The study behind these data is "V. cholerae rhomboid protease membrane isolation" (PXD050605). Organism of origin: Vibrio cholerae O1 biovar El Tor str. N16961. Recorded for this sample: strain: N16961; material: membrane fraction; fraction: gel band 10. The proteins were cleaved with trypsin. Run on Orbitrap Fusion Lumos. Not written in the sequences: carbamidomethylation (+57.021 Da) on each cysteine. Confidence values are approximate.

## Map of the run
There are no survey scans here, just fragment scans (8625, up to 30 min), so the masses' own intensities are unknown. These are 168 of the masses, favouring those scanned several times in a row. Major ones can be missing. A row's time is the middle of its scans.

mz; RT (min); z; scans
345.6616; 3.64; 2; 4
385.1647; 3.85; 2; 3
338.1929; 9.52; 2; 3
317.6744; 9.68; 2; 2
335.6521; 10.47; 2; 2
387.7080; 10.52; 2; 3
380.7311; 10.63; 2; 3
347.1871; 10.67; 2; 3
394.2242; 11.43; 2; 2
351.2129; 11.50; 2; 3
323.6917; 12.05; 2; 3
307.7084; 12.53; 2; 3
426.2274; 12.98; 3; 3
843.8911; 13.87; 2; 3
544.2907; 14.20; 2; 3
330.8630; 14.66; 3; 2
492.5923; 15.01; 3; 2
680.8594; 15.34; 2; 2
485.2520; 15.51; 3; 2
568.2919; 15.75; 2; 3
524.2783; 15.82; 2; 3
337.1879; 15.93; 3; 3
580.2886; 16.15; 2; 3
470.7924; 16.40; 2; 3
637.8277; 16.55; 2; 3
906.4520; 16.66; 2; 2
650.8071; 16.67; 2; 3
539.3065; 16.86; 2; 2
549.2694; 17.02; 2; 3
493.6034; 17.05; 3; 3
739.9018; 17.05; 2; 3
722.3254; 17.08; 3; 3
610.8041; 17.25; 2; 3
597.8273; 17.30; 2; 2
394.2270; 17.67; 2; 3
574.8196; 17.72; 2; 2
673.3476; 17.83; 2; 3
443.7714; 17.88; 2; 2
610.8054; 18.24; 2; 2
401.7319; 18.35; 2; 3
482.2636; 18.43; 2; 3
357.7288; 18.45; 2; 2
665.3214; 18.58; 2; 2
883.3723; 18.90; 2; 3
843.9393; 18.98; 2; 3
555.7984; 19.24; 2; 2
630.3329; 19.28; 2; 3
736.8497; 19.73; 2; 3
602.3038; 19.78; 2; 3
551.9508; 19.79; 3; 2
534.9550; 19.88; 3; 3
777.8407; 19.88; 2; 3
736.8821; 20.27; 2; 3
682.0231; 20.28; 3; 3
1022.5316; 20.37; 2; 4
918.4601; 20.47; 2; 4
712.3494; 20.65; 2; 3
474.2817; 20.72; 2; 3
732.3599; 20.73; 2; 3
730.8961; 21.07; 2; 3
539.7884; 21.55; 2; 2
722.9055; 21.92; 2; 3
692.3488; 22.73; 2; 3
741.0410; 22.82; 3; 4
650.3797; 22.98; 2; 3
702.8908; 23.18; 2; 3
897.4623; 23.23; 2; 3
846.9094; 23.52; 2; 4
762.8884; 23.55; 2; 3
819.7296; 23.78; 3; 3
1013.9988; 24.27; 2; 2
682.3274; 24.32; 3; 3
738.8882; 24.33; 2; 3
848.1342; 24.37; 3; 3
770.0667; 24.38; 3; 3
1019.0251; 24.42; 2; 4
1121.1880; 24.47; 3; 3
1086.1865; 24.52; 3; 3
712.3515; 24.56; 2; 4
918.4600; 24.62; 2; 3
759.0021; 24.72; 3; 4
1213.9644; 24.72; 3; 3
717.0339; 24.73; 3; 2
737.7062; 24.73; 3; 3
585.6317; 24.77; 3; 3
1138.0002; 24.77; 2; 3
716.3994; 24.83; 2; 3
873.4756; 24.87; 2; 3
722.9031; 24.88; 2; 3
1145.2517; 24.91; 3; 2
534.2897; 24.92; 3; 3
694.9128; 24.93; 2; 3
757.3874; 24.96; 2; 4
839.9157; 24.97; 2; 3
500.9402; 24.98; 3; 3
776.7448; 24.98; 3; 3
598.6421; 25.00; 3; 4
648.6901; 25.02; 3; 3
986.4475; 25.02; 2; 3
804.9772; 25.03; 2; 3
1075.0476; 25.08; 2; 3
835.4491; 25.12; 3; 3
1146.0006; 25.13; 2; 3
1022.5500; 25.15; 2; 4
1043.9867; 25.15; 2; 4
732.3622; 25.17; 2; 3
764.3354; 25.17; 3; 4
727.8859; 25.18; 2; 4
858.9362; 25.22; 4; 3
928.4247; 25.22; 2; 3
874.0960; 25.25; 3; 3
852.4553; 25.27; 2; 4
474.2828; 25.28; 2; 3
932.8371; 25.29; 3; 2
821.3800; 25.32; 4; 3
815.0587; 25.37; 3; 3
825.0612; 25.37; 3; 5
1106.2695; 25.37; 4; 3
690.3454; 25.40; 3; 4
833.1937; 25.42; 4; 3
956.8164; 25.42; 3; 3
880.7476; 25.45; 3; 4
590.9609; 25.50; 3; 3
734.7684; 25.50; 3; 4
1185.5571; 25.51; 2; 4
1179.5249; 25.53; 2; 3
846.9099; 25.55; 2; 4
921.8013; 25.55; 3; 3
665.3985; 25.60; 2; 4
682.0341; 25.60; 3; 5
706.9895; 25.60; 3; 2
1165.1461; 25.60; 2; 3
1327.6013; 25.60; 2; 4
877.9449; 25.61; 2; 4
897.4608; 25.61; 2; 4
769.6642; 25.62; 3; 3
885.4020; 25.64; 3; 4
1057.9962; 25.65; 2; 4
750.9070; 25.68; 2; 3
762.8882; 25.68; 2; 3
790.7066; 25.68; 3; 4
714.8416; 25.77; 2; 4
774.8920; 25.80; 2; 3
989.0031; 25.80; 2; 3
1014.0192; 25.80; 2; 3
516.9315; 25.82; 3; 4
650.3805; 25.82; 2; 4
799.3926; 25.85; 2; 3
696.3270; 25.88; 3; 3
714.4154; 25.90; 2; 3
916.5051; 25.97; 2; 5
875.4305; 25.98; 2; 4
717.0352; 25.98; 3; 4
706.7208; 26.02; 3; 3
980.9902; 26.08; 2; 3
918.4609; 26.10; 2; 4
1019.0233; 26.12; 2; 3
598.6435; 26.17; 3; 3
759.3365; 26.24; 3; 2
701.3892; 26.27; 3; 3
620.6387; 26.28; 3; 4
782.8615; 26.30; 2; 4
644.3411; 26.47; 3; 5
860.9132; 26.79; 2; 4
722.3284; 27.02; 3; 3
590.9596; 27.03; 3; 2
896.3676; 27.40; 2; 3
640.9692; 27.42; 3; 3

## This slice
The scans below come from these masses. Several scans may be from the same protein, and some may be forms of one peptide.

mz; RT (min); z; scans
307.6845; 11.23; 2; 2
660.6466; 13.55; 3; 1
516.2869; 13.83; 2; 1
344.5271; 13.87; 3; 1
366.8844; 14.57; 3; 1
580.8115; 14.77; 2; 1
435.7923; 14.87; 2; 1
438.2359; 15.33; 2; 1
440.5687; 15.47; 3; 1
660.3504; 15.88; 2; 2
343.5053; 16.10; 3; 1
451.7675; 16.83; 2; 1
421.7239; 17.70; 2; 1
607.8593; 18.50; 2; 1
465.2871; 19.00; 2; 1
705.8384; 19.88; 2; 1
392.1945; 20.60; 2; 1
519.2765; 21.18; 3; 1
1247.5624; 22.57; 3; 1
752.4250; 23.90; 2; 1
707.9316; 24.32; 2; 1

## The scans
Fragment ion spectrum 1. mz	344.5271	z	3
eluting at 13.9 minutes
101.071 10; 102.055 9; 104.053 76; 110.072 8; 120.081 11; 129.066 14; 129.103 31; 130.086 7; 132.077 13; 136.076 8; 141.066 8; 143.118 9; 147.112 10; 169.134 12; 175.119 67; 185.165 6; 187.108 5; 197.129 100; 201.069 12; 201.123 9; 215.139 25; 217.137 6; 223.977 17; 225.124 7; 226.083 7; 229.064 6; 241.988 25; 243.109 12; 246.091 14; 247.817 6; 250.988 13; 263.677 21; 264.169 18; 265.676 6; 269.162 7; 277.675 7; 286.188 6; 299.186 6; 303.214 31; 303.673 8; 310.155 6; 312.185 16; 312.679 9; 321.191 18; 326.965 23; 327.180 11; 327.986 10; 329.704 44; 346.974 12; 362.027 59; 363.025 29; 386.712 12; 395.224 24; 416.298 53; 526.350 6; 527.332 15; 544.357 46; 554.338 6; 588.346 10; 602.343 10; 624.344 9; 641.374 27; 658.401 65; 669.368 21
Best candidate: ELMNQIKR
Reliability: 99%
Also possible: none found
From: Sigma-54 dependent transcriptional regulator (VC_0665, Q9KU59)
Annotated peaks: 101.07 imm Q | 102.06 a1 | 104.05 imm M | 175.12 y1 | 215.14 a2 | 225.12 b2-H2O | 243.11 int(NQ) | 246.09 int(MN) | 264.17 y4-NH3++ | 286.19 y2-NH3 | 303.21 y2 | 321.19 y5-NH3++ | 329.70 y5++ | 386.71 y6-NH3++ | 395.22 y6++ | 416.30 y3 | 526.35 y4-H2O | 527.33 y4-NH3 | 544.36 y4 | 641.37 y5-NH3 | 658.40 y5

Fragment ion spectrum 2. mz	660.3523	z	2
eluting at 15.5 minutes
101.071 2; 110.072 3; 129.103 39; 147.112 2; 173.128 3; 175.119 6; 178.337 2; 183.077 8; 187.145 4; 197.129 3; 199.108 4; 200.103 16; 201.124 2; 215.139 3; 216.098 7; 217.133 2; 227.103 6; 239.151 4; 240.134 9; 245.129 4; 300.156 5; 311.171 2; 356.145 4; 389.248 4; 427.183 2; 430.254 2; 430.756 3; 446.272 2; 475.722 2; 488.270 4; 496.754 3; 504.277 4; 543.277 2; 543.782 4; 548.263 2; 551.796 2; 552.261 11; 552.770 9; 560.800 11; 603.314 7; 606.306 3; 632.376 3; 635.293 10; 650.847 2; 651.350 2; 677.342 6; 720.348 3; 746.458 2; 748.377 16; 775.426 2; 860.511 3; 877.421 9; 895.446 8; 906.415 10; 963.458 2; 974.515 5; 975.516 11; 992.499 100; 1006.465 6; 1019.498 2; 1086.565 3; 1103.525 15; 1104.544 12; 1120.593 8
Best candidate: AQKPFISVNCR
Reliability: 90%
Also possible: none found
From: Sigma-54 dependent transcriptional regulator (VC_0665, Q9KU59)
Annotated peaks: 101.07 imm Q | 173.13 int(IS-CO) | 175.12 y1 | 183.08 b2-NH3 | 200.10 b2 | 201.12 int(IS) | 217.13 int(PF-CO) | 245.13 int(PF) | 311.17 b3-NH3 | 496.75 y8++ | 548.26 y4 | 551.80 y9-H2O++ | 560.80 y9++ | 635.29 y5 | 651.35 prec-H2O++ | 748.38 y6 | 895.45 y7 | 992.50 y8 | 1120.59 y9

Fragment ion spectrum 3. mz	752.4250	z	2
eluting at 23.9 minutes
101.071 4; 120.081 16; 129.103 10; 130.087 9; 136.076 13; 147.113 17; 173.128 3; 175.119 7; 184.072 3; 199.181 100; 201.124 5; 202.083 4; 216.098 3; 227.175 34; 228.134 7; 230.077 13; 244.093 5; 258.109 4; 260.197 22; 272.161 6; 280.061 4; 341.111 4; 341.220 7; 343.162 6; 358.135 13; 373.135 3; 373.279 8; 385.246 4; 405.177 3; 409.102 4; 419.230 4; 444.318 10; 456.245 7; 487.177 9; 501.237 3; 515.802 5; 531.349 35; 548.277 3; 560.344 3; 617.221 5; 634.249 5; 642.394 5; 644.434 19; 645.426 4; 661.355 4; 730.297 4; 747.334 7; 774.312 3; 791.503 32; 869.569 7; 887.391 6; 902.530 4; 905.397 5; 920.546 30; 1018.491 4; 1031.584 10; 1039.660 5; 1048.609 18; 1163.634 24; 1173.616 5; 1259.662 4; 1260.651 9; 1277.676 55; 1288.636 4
Best candidate: LINDQEFISAILK
Reliability: 99%
Also possible: none found
From: Phospholipid/glycerol acyltransferase domain-containing protein (VC_A0921, Q9KL28)
Annotated peaks: 101.07 imm Q | 120.08 imm F | 129.10 y1-H2O | 130.09 y1-NH3 | 147.11 y1 | 173.13 int(IS-CO) | 199.18 a2 | 201.12 int(IS) | 202.08 int(ND-CO) | 216.10 int(DQ-CO) | 227.18 b2 | 228.13 int(IN) | 230.08 int(ND) | 244.09 int(DQ) | 258.11 int(QE) | 260.20 y2 | 272.16 int(ISA) | 341.22 b3 | 343.16 int(IND) | 358.14 int(NDQ) | 373.14 int(DQE) | 373.28 y3 | 385.25 int(ISAI) | 405.18 int(QEF) | 419.23 int(FISA) | 444.32 y4 | 456.25 b4 | 487.18 int(NDQE) | 515.80 y9-H2O++ | 531.35 y5 | 644.43 y6 | 791.50 y7 | 902.53 y8-H2O | 920.55 y8 | 1031.58 y9-NH3 | 1048.61 y9 | 1163.63 y10 | 1259.66 y11-H2O | 1260.65 y11-NH3 | 1277.68 y11

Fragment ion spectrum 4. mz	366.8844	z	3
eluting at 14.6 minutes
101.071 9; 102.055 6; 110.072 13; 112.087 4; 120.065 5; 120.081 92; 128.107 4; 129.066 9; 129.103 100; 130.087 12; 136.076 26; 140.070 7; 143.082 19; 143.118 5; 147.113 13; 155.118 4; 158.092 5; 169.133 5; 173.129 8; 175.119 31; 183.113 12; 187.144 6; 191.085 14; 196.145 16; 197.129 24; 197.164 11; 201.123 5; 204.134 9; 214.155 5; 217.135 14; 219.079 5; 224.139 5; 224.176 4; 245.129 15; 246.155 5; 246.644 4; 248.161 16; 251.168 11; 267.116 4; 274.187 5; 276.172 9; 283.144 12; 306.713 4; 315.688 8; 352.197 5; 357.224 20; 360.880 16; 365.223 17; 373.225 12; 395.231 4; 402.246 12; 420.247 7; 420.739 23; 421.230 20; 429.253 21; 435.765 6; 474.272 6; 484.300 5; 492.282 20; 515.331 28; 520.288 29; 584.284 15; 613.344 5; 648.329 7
Best candidate: QIQVEGLRR
Reliability: 99%
Also possible: none found
From: RNA polymerase sigma factor RpoS (rpoS, O51804)
Annotated peaks: 101.07 a1 | 102.06 imm E | 112.09 imm R-NH3 | 158.09 y1-NH3 | 175.12 y1 | 214.16 a2 | 224.14 b2-H2O | 251.17 y4++ | 315.69 y5++ | 352.20 b3-H2O | 360.88 prec-H2O+++ | 365.22 y6++ | 420.25 y7-H2O++ | 420.74 y7-NH3++ | 429.25 y7++ | 484.30 y4-NH3 | 613.34 y5-NH3

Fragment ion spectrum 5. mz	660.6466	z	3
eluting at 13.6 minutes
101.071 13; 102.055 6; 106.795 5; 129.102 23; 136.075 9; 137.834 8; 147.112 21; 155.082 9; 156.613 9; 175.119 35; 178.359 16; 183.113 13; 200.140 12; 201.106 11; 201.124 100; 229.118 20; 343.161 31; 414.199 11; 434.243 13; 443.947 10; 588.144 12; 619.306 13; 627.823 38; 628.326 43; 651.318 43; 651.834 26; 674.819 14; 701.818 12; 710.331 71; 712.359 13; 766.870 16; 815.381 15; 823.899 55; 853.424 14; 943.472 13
Best candidate: unknown

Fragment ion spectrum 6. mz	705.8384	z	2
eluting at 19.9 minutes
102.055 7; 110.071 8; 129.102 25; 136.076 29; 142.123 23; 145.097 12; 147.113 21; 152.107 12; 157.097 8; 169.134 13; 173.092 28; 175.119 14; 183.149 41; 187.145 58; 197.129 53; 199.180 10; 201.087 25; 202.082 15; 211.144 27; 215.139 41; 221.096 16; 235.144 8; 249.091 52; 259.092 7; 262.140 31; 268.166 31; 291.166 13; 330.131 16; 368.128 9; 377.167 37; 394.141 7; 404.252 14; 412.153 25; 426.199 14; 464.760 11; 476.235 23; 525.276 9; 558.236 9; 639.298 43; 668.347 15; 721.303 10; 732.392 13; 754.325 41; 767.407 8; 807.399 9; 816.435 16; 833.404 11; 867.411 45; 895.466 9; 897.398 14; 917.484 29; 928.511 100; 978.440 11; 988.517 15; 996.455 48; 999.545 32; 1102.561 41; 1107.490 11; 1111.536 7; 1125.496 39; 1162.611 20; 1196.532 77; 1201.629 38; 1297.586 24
Best candidate: LTAEELDYVDDK
Reliability: 99%
Also possible: none found
From: Membrane fusion protein (MFP) family protein (VC_A1080, Q9KKM3)
Annotated peaks: 102.06 imm E | 129.10 y1-H2O | 136.08 imm Y | 145.10 int(TA-CO) | 147.11 y1 | 173.09 int(TA) | 187.15 a2 | 197.13 b2-H2O | 201.09 int(AE) | 215.14 b2 | 259.09 int(EE) | 262.14 y2 | 268.17 b3-H2O | 330.13 int(AEE) | 377.17 y3 | 476.24 y4 | 639.30 y5 | 754.33 y6 | 867.41 y7 | 978.44 y8-H2O | 996.46 y8 | 1107.49 y9-H2O | 1125.50 y9 | 1196.53 y10 | 1297.59 y11

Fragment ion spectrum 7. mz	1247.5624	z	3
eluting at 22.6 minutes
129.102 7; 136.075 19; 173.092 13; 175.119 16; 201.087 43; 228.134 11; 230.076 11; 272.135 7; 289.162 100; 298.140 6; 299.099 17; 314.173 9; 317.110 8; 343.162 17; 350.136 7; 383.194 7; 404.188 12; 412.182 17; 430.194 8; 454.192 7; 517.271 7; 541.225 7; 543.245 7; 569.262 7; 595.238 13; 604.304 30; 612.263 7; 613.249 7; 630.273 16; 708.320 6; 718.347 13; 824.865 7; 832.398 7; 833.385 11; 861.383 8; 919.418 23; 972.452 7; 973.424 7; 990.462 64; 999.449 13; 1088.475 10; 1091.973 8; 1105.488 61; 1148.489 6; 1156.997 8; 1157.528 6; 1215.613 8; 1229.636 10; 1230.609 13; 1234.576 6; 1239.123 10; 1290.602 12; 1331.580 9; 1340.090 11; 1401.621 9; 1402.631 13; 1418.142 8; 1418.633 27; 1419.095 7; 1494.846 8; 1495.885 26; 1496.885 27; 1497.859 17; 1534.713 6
Best candidate: unidentified

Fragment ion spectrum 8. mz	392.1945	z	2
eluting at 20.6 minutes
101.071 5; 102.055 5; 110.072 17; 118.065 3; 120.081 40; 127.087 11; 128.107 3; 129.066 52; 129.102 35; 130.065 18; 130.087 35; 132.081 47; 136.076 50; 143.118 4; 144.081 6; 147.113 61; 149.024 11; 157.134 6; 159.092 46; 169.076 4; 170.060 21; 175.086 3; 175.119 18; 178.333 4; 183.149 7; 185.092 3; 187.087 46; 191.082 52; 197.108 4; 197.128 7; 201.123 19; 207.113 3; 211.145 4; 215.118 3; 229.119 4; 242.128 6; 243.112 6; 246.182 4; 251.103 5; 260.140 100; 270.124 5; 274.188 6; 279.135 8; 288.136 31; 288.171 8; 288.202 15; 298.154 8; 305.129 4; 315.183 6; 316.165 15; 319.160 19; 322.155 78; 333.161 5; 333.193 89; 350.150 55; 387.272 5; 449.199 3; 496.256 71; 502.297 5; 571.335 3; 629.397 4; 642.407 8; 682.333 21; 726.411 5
Best candidate: no peptide assigned

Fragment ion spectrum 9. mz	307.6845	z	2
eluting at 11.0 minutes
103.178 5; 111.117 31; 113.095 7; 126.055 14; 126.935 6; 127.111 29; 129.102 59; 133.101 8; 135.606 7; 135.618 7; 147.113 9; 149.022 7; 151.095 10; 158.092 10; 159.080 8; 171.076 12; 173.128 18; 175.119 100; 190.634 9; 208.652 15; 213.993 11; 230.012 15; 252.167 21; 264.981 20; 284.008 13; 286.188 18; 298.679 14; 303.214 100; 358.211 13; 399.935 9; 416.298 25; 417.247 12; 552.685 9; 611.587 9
Best candidate: unassigned

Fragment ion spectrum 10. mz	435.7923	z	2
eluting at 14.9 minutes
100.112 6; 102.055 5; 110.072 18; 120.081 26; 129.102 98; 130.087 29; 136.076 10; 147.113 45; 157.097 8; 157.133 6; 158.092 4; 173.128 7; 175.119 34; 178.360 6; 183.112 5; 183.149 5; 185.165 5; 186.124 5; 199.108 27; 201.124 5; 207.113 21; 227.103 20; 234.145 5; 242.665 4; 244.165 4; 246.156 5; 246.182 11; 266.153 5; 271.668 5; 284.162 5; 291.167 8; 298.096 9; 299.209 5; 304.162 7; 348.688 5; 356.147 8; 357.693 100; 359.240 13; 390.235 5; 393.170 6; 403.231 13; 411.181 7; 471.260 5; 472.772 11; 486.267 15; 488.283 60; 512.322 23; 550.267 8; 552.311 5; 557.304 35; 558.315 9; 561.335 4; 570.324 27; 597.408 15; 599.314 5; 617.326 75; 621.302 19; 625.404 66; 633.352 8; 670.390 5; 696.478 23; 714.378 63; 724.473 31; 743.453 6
Best candidate: not identified

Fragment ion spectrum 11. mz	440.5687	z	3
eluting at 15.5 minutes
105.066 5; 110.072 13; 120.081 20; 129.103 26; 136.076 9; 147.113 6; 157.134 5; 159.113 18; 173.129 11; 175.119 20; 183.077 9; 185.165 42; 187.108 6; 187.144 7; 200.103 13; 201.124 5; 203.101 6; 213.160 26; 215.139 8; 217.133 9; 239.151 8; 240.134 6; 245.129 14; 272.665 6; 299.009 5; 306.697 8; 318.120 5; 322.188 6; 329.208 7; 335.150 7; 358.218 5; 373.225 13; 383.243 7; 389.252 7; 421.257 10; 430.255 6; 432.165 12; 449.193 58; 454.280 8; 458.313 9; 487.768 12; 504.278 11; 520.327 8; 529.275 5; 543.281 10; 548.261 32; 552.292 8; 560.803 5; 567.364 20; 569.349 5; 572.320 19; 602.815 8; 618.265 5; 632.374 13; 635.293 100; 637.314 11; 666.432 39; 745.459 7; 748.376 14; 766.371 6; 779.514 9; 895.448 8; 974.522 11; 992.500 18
The same neutral mass as scan 2, in a different charge state and at about the same time. Recurring here: that scan's b2, y1, y4, y5, y6, y7, y8 and y9++.
Best candidate: AQKPFISVNCR
Reliability: 99%
Also possible: none found
From: Sigma-54 dependent transcriptional regulator (VC_0665, Q9KU59)
Annotated peaks: 120.08 imm F | 159.11 int(SV-CO) | 173.13 int(IS-CO) | 175.12 y1 | 183.08 b2-NH3 | 187.11 int(SV) | 200.10 b2 | 201.12 int(IS) | 217.13 int(PF-CO) | 245.13 int(PF) | 318.12 y2-NH3 | 335.15 y2 | 373.23 int(KPF) | 432.17 y3-NH3 | 449.19 y3 | 548.26 y4 | 552.29 y9-NH3++ | 560.80 y9++ | 572.32 b5 | 618.27 y5-NH3 | 635.29 y5 | 748.38 y6 | 895.45 y7 | 992.50 y8

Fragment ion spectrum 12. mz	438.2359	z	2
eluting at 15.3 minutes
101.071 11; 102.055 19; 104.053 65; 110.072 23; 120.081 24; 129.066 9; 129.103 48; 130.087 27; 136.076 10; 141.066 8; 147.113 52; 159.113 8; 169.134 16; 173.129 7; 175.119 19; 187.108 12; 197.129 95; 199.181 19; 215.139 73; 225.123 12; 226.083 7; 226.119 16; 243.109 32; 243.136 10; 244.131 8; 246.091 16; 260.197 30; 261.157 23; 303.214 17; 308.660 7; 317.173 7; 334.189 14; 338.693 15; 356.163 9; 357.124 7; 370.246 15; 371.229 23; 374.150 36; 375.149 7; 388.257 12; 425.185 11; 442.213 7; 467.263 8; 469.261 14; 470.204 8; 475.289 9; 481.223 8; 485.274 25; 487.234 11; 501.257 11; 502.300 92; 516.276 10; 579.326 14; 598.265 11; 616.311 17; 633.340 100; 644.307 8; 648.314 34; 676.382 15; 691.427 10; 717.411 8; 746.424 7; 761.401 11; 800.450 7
Against scan 1, this peptide measures about 156.10 Da lighter. Shifted by that mass, divided by the ion's charge: scan 1's y2 to 147.11 (y1 here), y3 to 260.20 (y2 here), y4 to 388.26 (y3 here), y5 to 502.30 (y4 here), y6++ to 317.17 (y5++ here).
Best candidate: ELMNQIK
Reliability: 99%
Also possible: none found
From: Sigma-54 dependent transcriptional regulator (VC_0665, Q9KU59)
Annotated peaks: 101.07 imm Q | 102.06 a1 | 104.05 imm M | 129.10 y1-H2O | 130.09 y1-NH3 | 147.11 y1 | 215.14 a2 | 225.12 b2-H2O | 243.11 int(NQ) | 243.14 b2 | 246.09 int(MN) | 260.20 y2 | 308.66 y5-NH3++ | 317.17 y5++ | 356.16 b3-H2O | 370.25 y3-H2O | 371.23 y3-NH3 | 374.15 int(MNQ) | 388.26 y3 | 470.20 b4-H2O | 485.27 y4-NH3 | 487.23 int(LMNQ) | 502.30 y4 | 598.27 b5-H2O | 616.31 y5-NH3 | 633.34 y5 | 746.42 y6

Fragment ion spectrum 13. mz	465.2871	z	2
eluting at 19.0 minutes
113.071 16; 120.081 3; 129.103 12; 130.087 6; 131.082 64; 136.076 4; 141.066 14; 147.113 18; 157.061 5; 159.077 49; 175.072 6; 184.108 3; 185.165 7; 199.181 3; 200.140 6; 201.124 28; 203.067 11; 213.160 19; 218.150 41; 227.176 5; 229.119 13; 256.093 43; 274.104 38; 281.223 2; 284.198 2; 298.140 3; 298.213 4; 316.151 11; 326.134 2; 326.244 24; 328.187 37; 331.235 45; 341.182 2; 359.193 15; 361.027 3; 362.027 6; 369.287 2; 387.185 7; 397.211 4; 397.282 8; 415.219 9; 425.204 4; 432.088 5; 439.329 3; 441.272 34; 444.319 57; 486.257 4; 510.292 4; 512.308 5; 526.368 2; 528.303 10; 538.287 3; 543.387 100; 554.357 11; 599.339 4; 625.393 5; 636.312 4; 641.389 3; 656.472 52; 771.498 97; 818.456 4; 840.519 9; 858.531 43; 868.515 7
Best candidate: ASDIVLLAK
Reliability: 99%
Also possible: none found
From: Sigma-54 dependent transcriptional regulator (VC_0665, Q9KU59)
Annotated peaks: 129.10 y1-H2O | 130.09 y1-NH3 | 131.08 a2 | 141.07 b2-H2O | 147.11 y1 | 159.08 b2 | 175.07 int(SD-CO) | 185.17 int(IV-CO) | 199.18 int(LL-CO) | 200.14 y2-H2O | 201.12 y2-NH3 | 203.07 int(SD) | 213.16 int(IV) | 218.15 y2 | 227.18 int(LL) | 229.12 int(DI) | 256.09 b3-H2O | 274.10 b3 | 298.14 int(SDI-H2O) | 298.21 int(LLA) | 316.15 int(SDI) | 326.24 int(IVL) | 328.19 int(DIV) | 331.24 y3 | 359.19 a4 | 387.19 b4 | 397.28 int(VLLA) | 415.22 int(SDIV) | 439.33 int(IVLL) | 441.27 int(DIVL) | 444.32 y4 | 486.26 b5 | 543.39 y5 | 599.34 b6 | 656.47 y6 | 771.50 y7 | 840.52 y8-H2O | 858.53 y8

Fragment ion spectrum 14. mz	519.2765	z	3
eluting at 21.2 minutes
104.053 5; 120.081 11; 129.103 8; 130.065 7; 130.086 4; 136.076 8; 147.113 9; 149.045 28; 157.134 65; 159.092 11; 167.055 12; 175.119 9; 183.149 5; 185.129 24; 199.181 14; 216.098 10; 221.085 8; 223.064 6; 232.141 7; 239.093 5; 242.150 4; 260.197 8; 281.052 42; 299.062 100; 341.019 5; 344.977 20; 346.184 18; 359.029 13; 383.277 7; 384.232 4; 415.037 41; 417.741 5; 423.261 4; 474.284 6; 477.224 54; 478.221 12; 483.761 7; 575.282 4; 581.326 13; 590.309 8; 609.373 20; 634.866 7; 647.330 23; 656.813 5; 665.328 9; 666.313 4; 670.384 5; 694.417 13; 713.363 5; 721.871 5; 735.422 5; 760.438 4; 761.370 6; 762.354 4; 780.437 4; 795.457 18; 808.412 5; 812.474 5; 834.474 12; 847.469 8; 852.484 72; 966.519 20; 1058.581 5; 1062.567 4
Best candidate: EMMKALGTLSAYIK
Reliability: 99%
Also possible: none found
From: Phospholipid/glycerol acyltransferase domain-containing protein (VC_A0921, Q9KL28)
Annotated peaks: 104.05 imm M | 129.10 y1-H2O | 130.09 y1-NH3 | 136.08 imm Y | 147.11 y1 | 242.15 int(ALG) | 260.20 y2 | 417.74 y8-H2O++ | 423.26 y3 | 474.28 y9-H2O++ | 581.33 y5 | 694.42 y6 | 761.37 b7 | 795.46 y7 | 834.47 y8-H2O | 852.48 y8

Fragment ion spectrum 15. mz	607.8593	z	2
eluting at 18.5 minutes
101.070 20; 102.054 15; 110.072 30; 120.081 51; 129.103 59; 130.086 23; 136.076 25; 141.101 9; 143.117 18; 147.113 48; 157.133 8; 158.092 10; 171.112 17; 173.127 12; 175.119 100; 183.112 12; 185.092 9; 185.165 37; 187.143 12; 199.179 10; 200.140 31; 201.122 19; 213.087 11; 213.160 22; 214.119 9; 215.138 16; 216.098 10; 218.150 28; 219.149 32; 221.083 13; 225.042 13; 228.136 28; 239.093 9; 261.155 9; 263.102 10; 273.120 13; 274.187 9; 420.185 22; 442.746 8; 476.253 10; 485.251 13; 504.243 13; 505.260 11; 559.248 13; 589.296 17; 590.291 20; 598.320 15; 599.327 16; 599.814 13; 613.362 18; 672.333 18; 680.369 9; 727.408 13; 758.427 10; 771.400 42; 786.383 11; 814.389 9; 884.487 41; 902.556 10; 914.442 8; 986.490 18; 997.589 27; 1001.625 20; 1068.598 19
Against scan 13, the neutral mass is about 285.14 Da heavier. Shared peaks include that scan's y1 and y2. Shifted by that mass: scan 13's b3 to 559.25 (b5 here), b4 to 672.33 (b6 here), b5 to 771.40 (b7 here), b6 to 884.49 (b8 here).
Best candidate: ERASDIVLLAK
Reliability: 98%
Also possible: none found
From: Sigma-54 dependent transcriptional regulator (VC_0665, Q9KU59)
Annotated peaks: 102.05 a1 | 129.10 y1-H2O | 130.09 y1-NH3 | 147.11 y1 | 200.14 y2-H2O | 201.12 y2-NH3 | 218.15 y2 | 442.75 b8++ | 559.25 b5 | 672.33 b6 | 771.40 b7 | 884.49 b8 | 1068.60 b10

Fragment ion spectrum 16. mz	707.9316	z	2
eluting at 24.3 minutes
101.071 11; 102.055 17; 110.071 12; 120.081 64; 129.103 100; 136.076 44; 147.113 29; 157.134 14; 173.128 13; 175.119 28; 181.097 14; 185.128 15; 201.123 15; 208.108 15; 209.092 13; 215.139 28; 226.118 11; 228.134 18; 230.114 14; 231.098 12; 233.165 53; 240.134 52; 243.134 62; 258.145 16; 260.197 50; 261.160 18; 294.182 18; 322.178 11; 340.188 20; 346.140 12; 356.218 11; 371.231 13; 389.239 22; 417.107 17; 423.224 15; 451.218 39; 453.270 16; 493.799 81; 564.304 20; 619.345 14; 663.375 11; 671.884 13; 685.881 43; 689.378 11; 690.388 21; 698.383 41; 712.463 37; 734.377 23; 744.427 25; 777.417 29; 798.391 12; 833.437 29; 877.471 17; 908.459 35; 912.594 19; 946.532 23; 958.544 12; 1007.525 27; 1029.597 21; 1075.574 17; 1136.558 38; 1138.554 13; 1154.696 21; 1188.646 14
Best candidate: FIELSIPLEIIK
Reliability: 85%
Also possible: none found
From: Phosphomannomutase (rfbB, Q06951)
Annotated peaks: 102.06 imm E | 120.08 imm F | 129.10 y1-H2O | 147.11 y1 | 233.17 a2 | 260.20 y2 | 261.16 b2 | 712.46 y6 | 1154.70 y10

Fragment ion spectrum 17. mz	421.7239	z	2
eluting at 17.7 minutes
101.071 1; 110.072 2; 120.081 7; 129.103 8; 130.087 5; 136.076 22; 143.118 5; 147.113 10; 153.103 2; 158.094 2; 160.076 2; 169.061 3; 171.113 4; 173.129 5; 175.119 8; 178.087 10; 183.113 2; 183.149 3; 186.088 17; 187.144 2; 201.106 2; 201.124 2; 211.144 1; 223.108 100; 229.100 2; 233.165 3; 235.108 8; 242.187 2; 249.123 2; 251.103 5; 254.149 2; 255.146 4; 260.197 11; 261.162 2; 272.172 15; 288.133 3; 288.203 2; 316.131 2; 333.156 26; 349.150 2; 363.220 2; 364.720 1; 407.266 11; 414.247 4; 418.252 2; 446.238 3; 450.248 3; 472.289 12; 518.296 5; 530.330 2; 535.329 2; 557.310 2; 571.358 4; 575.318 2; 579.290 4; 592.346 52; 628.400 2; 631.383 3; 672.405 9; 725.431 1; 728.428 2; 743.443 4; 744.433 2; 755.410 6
Best candidate: SYGQFLK
Reliability: 99%
Also possible: none found
From: Phosphomannomutase (rfbB, Q06951)
Annotated peaks: 101.07 imm Q | 120.08 imm F | 129.10 y1-H2O | 130.09 y1-NH3 | 136.08 imm Y | 147.11 y1 | 158.09 int(GQ-CO) | 186.09 int(GQ) | 223.11 a2 | 233.17 int(FL-CO) | 242.19 y2-H2O | 251.10 b2 | 260.20 y2 | 261.16 int(FL) | 333.16 int(GQF) | 349.15 int(YGQ) | 407.27 y3 | 446.24 int(GQFL) | 518.30 y4-NH3 | 535.33 y4 | 575.32 y5-NH3 | 592.35 y5 | 755.41 y6

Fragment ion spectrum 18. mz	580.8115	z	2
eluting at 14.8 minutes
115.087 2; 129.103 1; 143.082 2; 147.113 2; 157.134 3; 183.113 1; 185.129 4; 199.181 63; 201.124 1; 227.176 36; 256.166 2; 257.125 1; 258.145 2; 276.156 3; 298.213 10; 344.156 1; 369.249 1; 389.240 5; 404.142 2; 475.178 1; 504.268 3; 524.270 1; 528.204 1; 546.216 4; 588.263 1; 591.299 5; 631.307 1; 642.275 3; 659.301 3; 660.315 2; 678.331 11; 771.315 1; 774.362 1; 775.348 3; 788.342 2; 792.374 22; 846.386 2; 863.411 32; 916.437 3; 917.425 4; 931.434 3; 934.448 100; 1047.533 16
Best candidate: ILAANSSDIEK
Reliability: 99%
Also possible: none found
From: Sigma-54 dependent transcriptional regulator (VC_0665, Q9KU59)
Annotated peaks: 115.09 int(AA-CO) | 129.10 y1-H2O | 143.08 int(AA) | 147.11 y1 | 157.13 int(LA-CO) | 185.13 int(LA) | 199.18 a2 | 227.18 b2 | 256.17 int(LAA) | 257.13 int(AAN) | 258.15 y2-H2O | 276.16 y2 | 298.21 b3 | 344.16 int(AANS) | 369.25 b4 | 389.24 y3 | 404.14 int(NSSD) | 504.27 y4 | 524.27 y10++ | 591.30 y5 | 660.32 y6-H2O | 678.33 y6 | 774.36 y7-H2O | 775.35 y7-NH3 | 792.37 y7 | 846.39 y8-NH3 | 863.41 y8 | 916.44 y9-H2O | 917.43 y9-NH3 | 934.45 y9 | 1047.53 y10

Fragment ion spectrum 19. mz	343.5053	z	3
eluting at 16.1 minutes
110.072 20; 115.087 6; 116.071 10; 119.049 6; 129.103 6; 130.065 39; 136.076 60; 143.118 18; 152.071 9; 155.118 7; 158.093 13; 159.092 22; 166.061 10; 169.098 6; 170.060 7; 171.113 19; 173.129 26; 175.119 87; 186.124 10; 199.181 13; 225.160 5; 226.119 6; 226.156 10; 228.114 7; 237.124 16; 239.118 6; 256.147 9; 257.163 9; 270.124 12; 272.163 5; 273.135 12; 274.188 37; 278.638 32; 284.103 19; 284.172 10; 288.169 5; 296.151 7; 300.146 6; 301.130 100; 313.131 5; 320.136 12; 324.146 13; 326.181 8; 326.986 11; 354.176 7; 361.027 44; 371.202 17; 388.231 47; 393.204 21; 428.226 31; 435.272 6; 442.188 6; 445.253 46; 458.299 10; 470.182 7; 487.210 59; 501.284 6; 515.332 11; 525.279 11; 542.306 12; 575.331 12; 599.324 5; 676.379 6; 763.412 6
Best candidate: YHWPGNVR
Reliability: 99%
Also possible: none found
From: Sigma-54 dependent transcriptional regulator (VC_0665, Q9KU59)
Annotated peaks: 110.07 imm H | 136.08 imm Y | 158.09 y1-NH3 | 159.09 imm W | 175.12 y1 | 257.16 y2-NH3 | 273.14 a2 | 274.19 y2 | 296.15 int(HW-CO) | 301.13 b2 | 324.15 int(HW) | 371.20 y3-NH3 | 388.23 y3 | 428.23 y4-NH3 | 445.25 y4 | 487.21 b3 | 525.28 y5-NH3 | 542.31 y5

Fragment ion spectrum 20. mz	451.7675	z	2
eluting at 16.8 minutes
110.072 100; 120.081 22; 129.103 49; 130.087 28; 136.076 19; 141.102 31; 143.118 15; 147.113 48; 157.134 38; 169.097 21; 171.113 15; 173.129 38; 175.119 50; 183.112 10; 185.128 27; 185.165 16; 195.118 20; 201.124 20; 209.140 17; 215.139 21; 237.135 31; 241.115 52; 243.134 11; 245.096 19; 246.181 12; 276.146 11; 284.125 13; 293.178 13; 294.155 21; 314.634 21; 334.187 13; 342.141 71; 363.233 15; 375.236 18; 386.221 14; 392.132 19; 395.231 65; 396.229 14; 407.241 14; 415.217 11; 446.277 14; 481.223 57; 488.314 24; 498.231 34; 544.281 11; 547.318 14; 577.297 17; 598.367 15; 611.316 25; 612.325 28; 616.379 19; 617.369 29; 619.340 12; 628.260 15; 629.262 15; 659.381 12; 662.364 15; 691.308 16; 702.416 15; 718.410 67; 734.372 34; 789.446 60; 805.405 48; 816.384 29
Best candidate: IATEILSR
Reliability: 99%
Also possible: none found
From: Cys regulon transcriptional activator (VC_1907, Q9KQU1)
Annotated peaks: 157.13 a2 | 175.12 y1 | 185.13 b2 | 375.24 y3 | 386.22 y7-H2O++ | 395.23 y7++ | 415.22 b4 | 488.31 y4 | 617.37 y5 | 718.41 y6 | 789.45 y7
Likely co-fragmented peptide: HVPM(ox)M(ox)LIGVHGE/3 at m/z 451.22, with 237.14 b2 | 334.19 b3 | 342.14 y3 | 481.22 b4 | 498.23 y5 | 611.32 y6 | 628.26 b5

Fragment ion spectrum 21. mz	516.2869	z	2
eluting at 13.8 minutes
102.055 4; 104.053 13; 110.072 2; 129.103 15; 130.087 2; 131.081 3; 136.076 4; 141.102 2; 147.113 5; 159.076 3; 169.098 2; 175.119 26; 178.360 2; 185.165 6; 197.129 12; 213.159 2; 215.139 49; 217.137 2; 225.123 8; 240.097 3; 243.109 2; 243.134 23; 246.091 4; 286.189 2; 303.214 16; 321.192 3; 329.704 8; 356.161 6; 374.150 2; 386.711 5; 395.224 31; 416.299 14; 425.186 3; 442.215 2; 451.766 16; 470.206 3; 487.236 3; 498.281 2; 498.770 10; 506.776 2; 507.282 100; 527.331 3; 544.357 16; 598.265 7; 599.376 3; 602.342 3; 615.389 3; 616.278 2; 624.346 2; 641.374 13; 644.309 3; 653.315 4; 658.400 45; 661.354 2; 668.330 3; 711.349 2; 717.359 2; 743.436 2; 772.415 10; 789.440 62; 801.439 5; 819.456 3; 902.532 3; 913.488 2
Same neutral mass as scan 1, at another charge and at about the same time. The peaks in common include that scan's y1, y2, y3, y4, y5, y5++ and y6++.
Best candidate: ELMNQIKR
Reliability: 99%
Also possible: none found
From: Sigma-54 dependent transcriptional regulator (VC_0665, Q9KU59)
Annotated peaks: 102.06 a1 | 104.05 imm M | 175.12 y1 | 215.14 a2 | 225.12 b2-H2O | 243.11 int(NQ) | 243.13 b2 | 246.09 int(MN) | 286.19 y2-NH3 | 303.21 y2 | 321.19 y5-NH3++ | 329.70 y5++ | 356.16 b3-H2O | 374.15 int(MNQ) | 386.71 y6-NH3++ | 395.22 y6++ | 416.30 y3 | 451.77 y7++ | 470.21 b4-H2O | 487.24 int(LMNQ) | 507.28 prec-H2O++ | 527.33 y4-NH3 | 544.36 y4 | 598.27 b5-H2O | 616.28 b5 | 641.37 y5-NH3 | 658.40 y5 | 711.35 b6-H2O | 772.42 y6-NH3 | 789.44 y6 | 902.53 y7

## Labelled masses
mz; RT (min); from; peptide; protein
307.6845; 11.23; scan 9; unknown; -
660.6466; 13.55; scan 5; unknown; -
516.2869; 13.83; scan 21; ELMNQIKR; Sigma-54 dependent transcriptional regulator (Q9KU59)
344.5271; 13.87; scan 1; ELMNQIKR; Sigma-54 dependent transcriptional regulator (Q9KU59)
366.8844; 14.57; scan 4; QIQVEGLRR; rpoS
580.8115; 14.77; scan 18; ILAANSSDIEK; Sigma-54 dependent transcriptional regulator (Q9KU59)
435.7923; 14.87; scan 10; unknown; -
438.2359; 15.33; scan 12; ELMNQIK; Sigma-54 dependent transcriptional regulator (Q9KU59)
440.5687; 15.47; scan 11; AQKPFISVNCR; Sigma-54 dependent transcriptional regulator (Q9KU59)
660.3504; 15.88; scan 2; AQKPFISVNCR; Sigma-54 dependent transcriptional regulator (Q9KU59)
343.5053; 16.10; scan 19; YHWPGNVR; Sigma-54 dependent transcriptional regulator (Q9KU59)
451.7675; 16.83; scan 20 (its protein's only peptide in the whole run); IATEILSR; Cys regulon transcriptional activator (Q9KQU1) (rests on one peptide)
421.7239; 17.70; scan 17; SYGQFLK; rfbB
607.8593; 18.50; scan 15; ERASDIVLLAK; Sigma-54 dependent transcriptional regulator (Q9KU59)
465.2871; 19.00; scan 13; ASDIVLLAK; Sigma-54 dependent transcriptional regulator (Q9KU59)
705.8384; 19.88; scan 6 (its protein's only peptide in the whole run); LTAEELDYVDDK; Membrane fusion protein (MFP) family protein (Q9KKM3) (rests on one peptide)
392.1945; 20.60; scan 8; unknown; -
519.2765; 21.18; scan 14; EMMKALGTLSAYIK; Phospholipid/glycerol acyltransferase domain-containing protein (Q9KL28)
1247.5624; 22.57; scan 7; unknown; -
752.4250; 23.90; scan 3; LINDQEFISAILK; Phospholipid/glycerol acyltransferase domain-containing protein (Q9KL28)
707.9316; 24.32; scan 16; FIELSIPLEIIK; rfbB

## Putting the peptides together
- Scans 1, 2, 11, 12, 13, 15, 18, 19 and 21: 7 peptides of Sigma-54 dependent transcriptional regulator (VC_0665, Q9KU59). These scans cover residues 194-204, 275-285, 312-322 and 350-365 of its 444 residues.
- Scans 3 and 14: 2 peptides of Phospholipid/glycerol acyltransferase domain-containing protein (VC_A0921, Q9KL28). These scans cover residues 30-42 and 173-186 of its 372 residues.
- Scans 16 and 17: 2 peptides of Phosphomannomutase (rfbB, Q06951). These scans cover residues 31-37 and 196-207 of its 463 residues.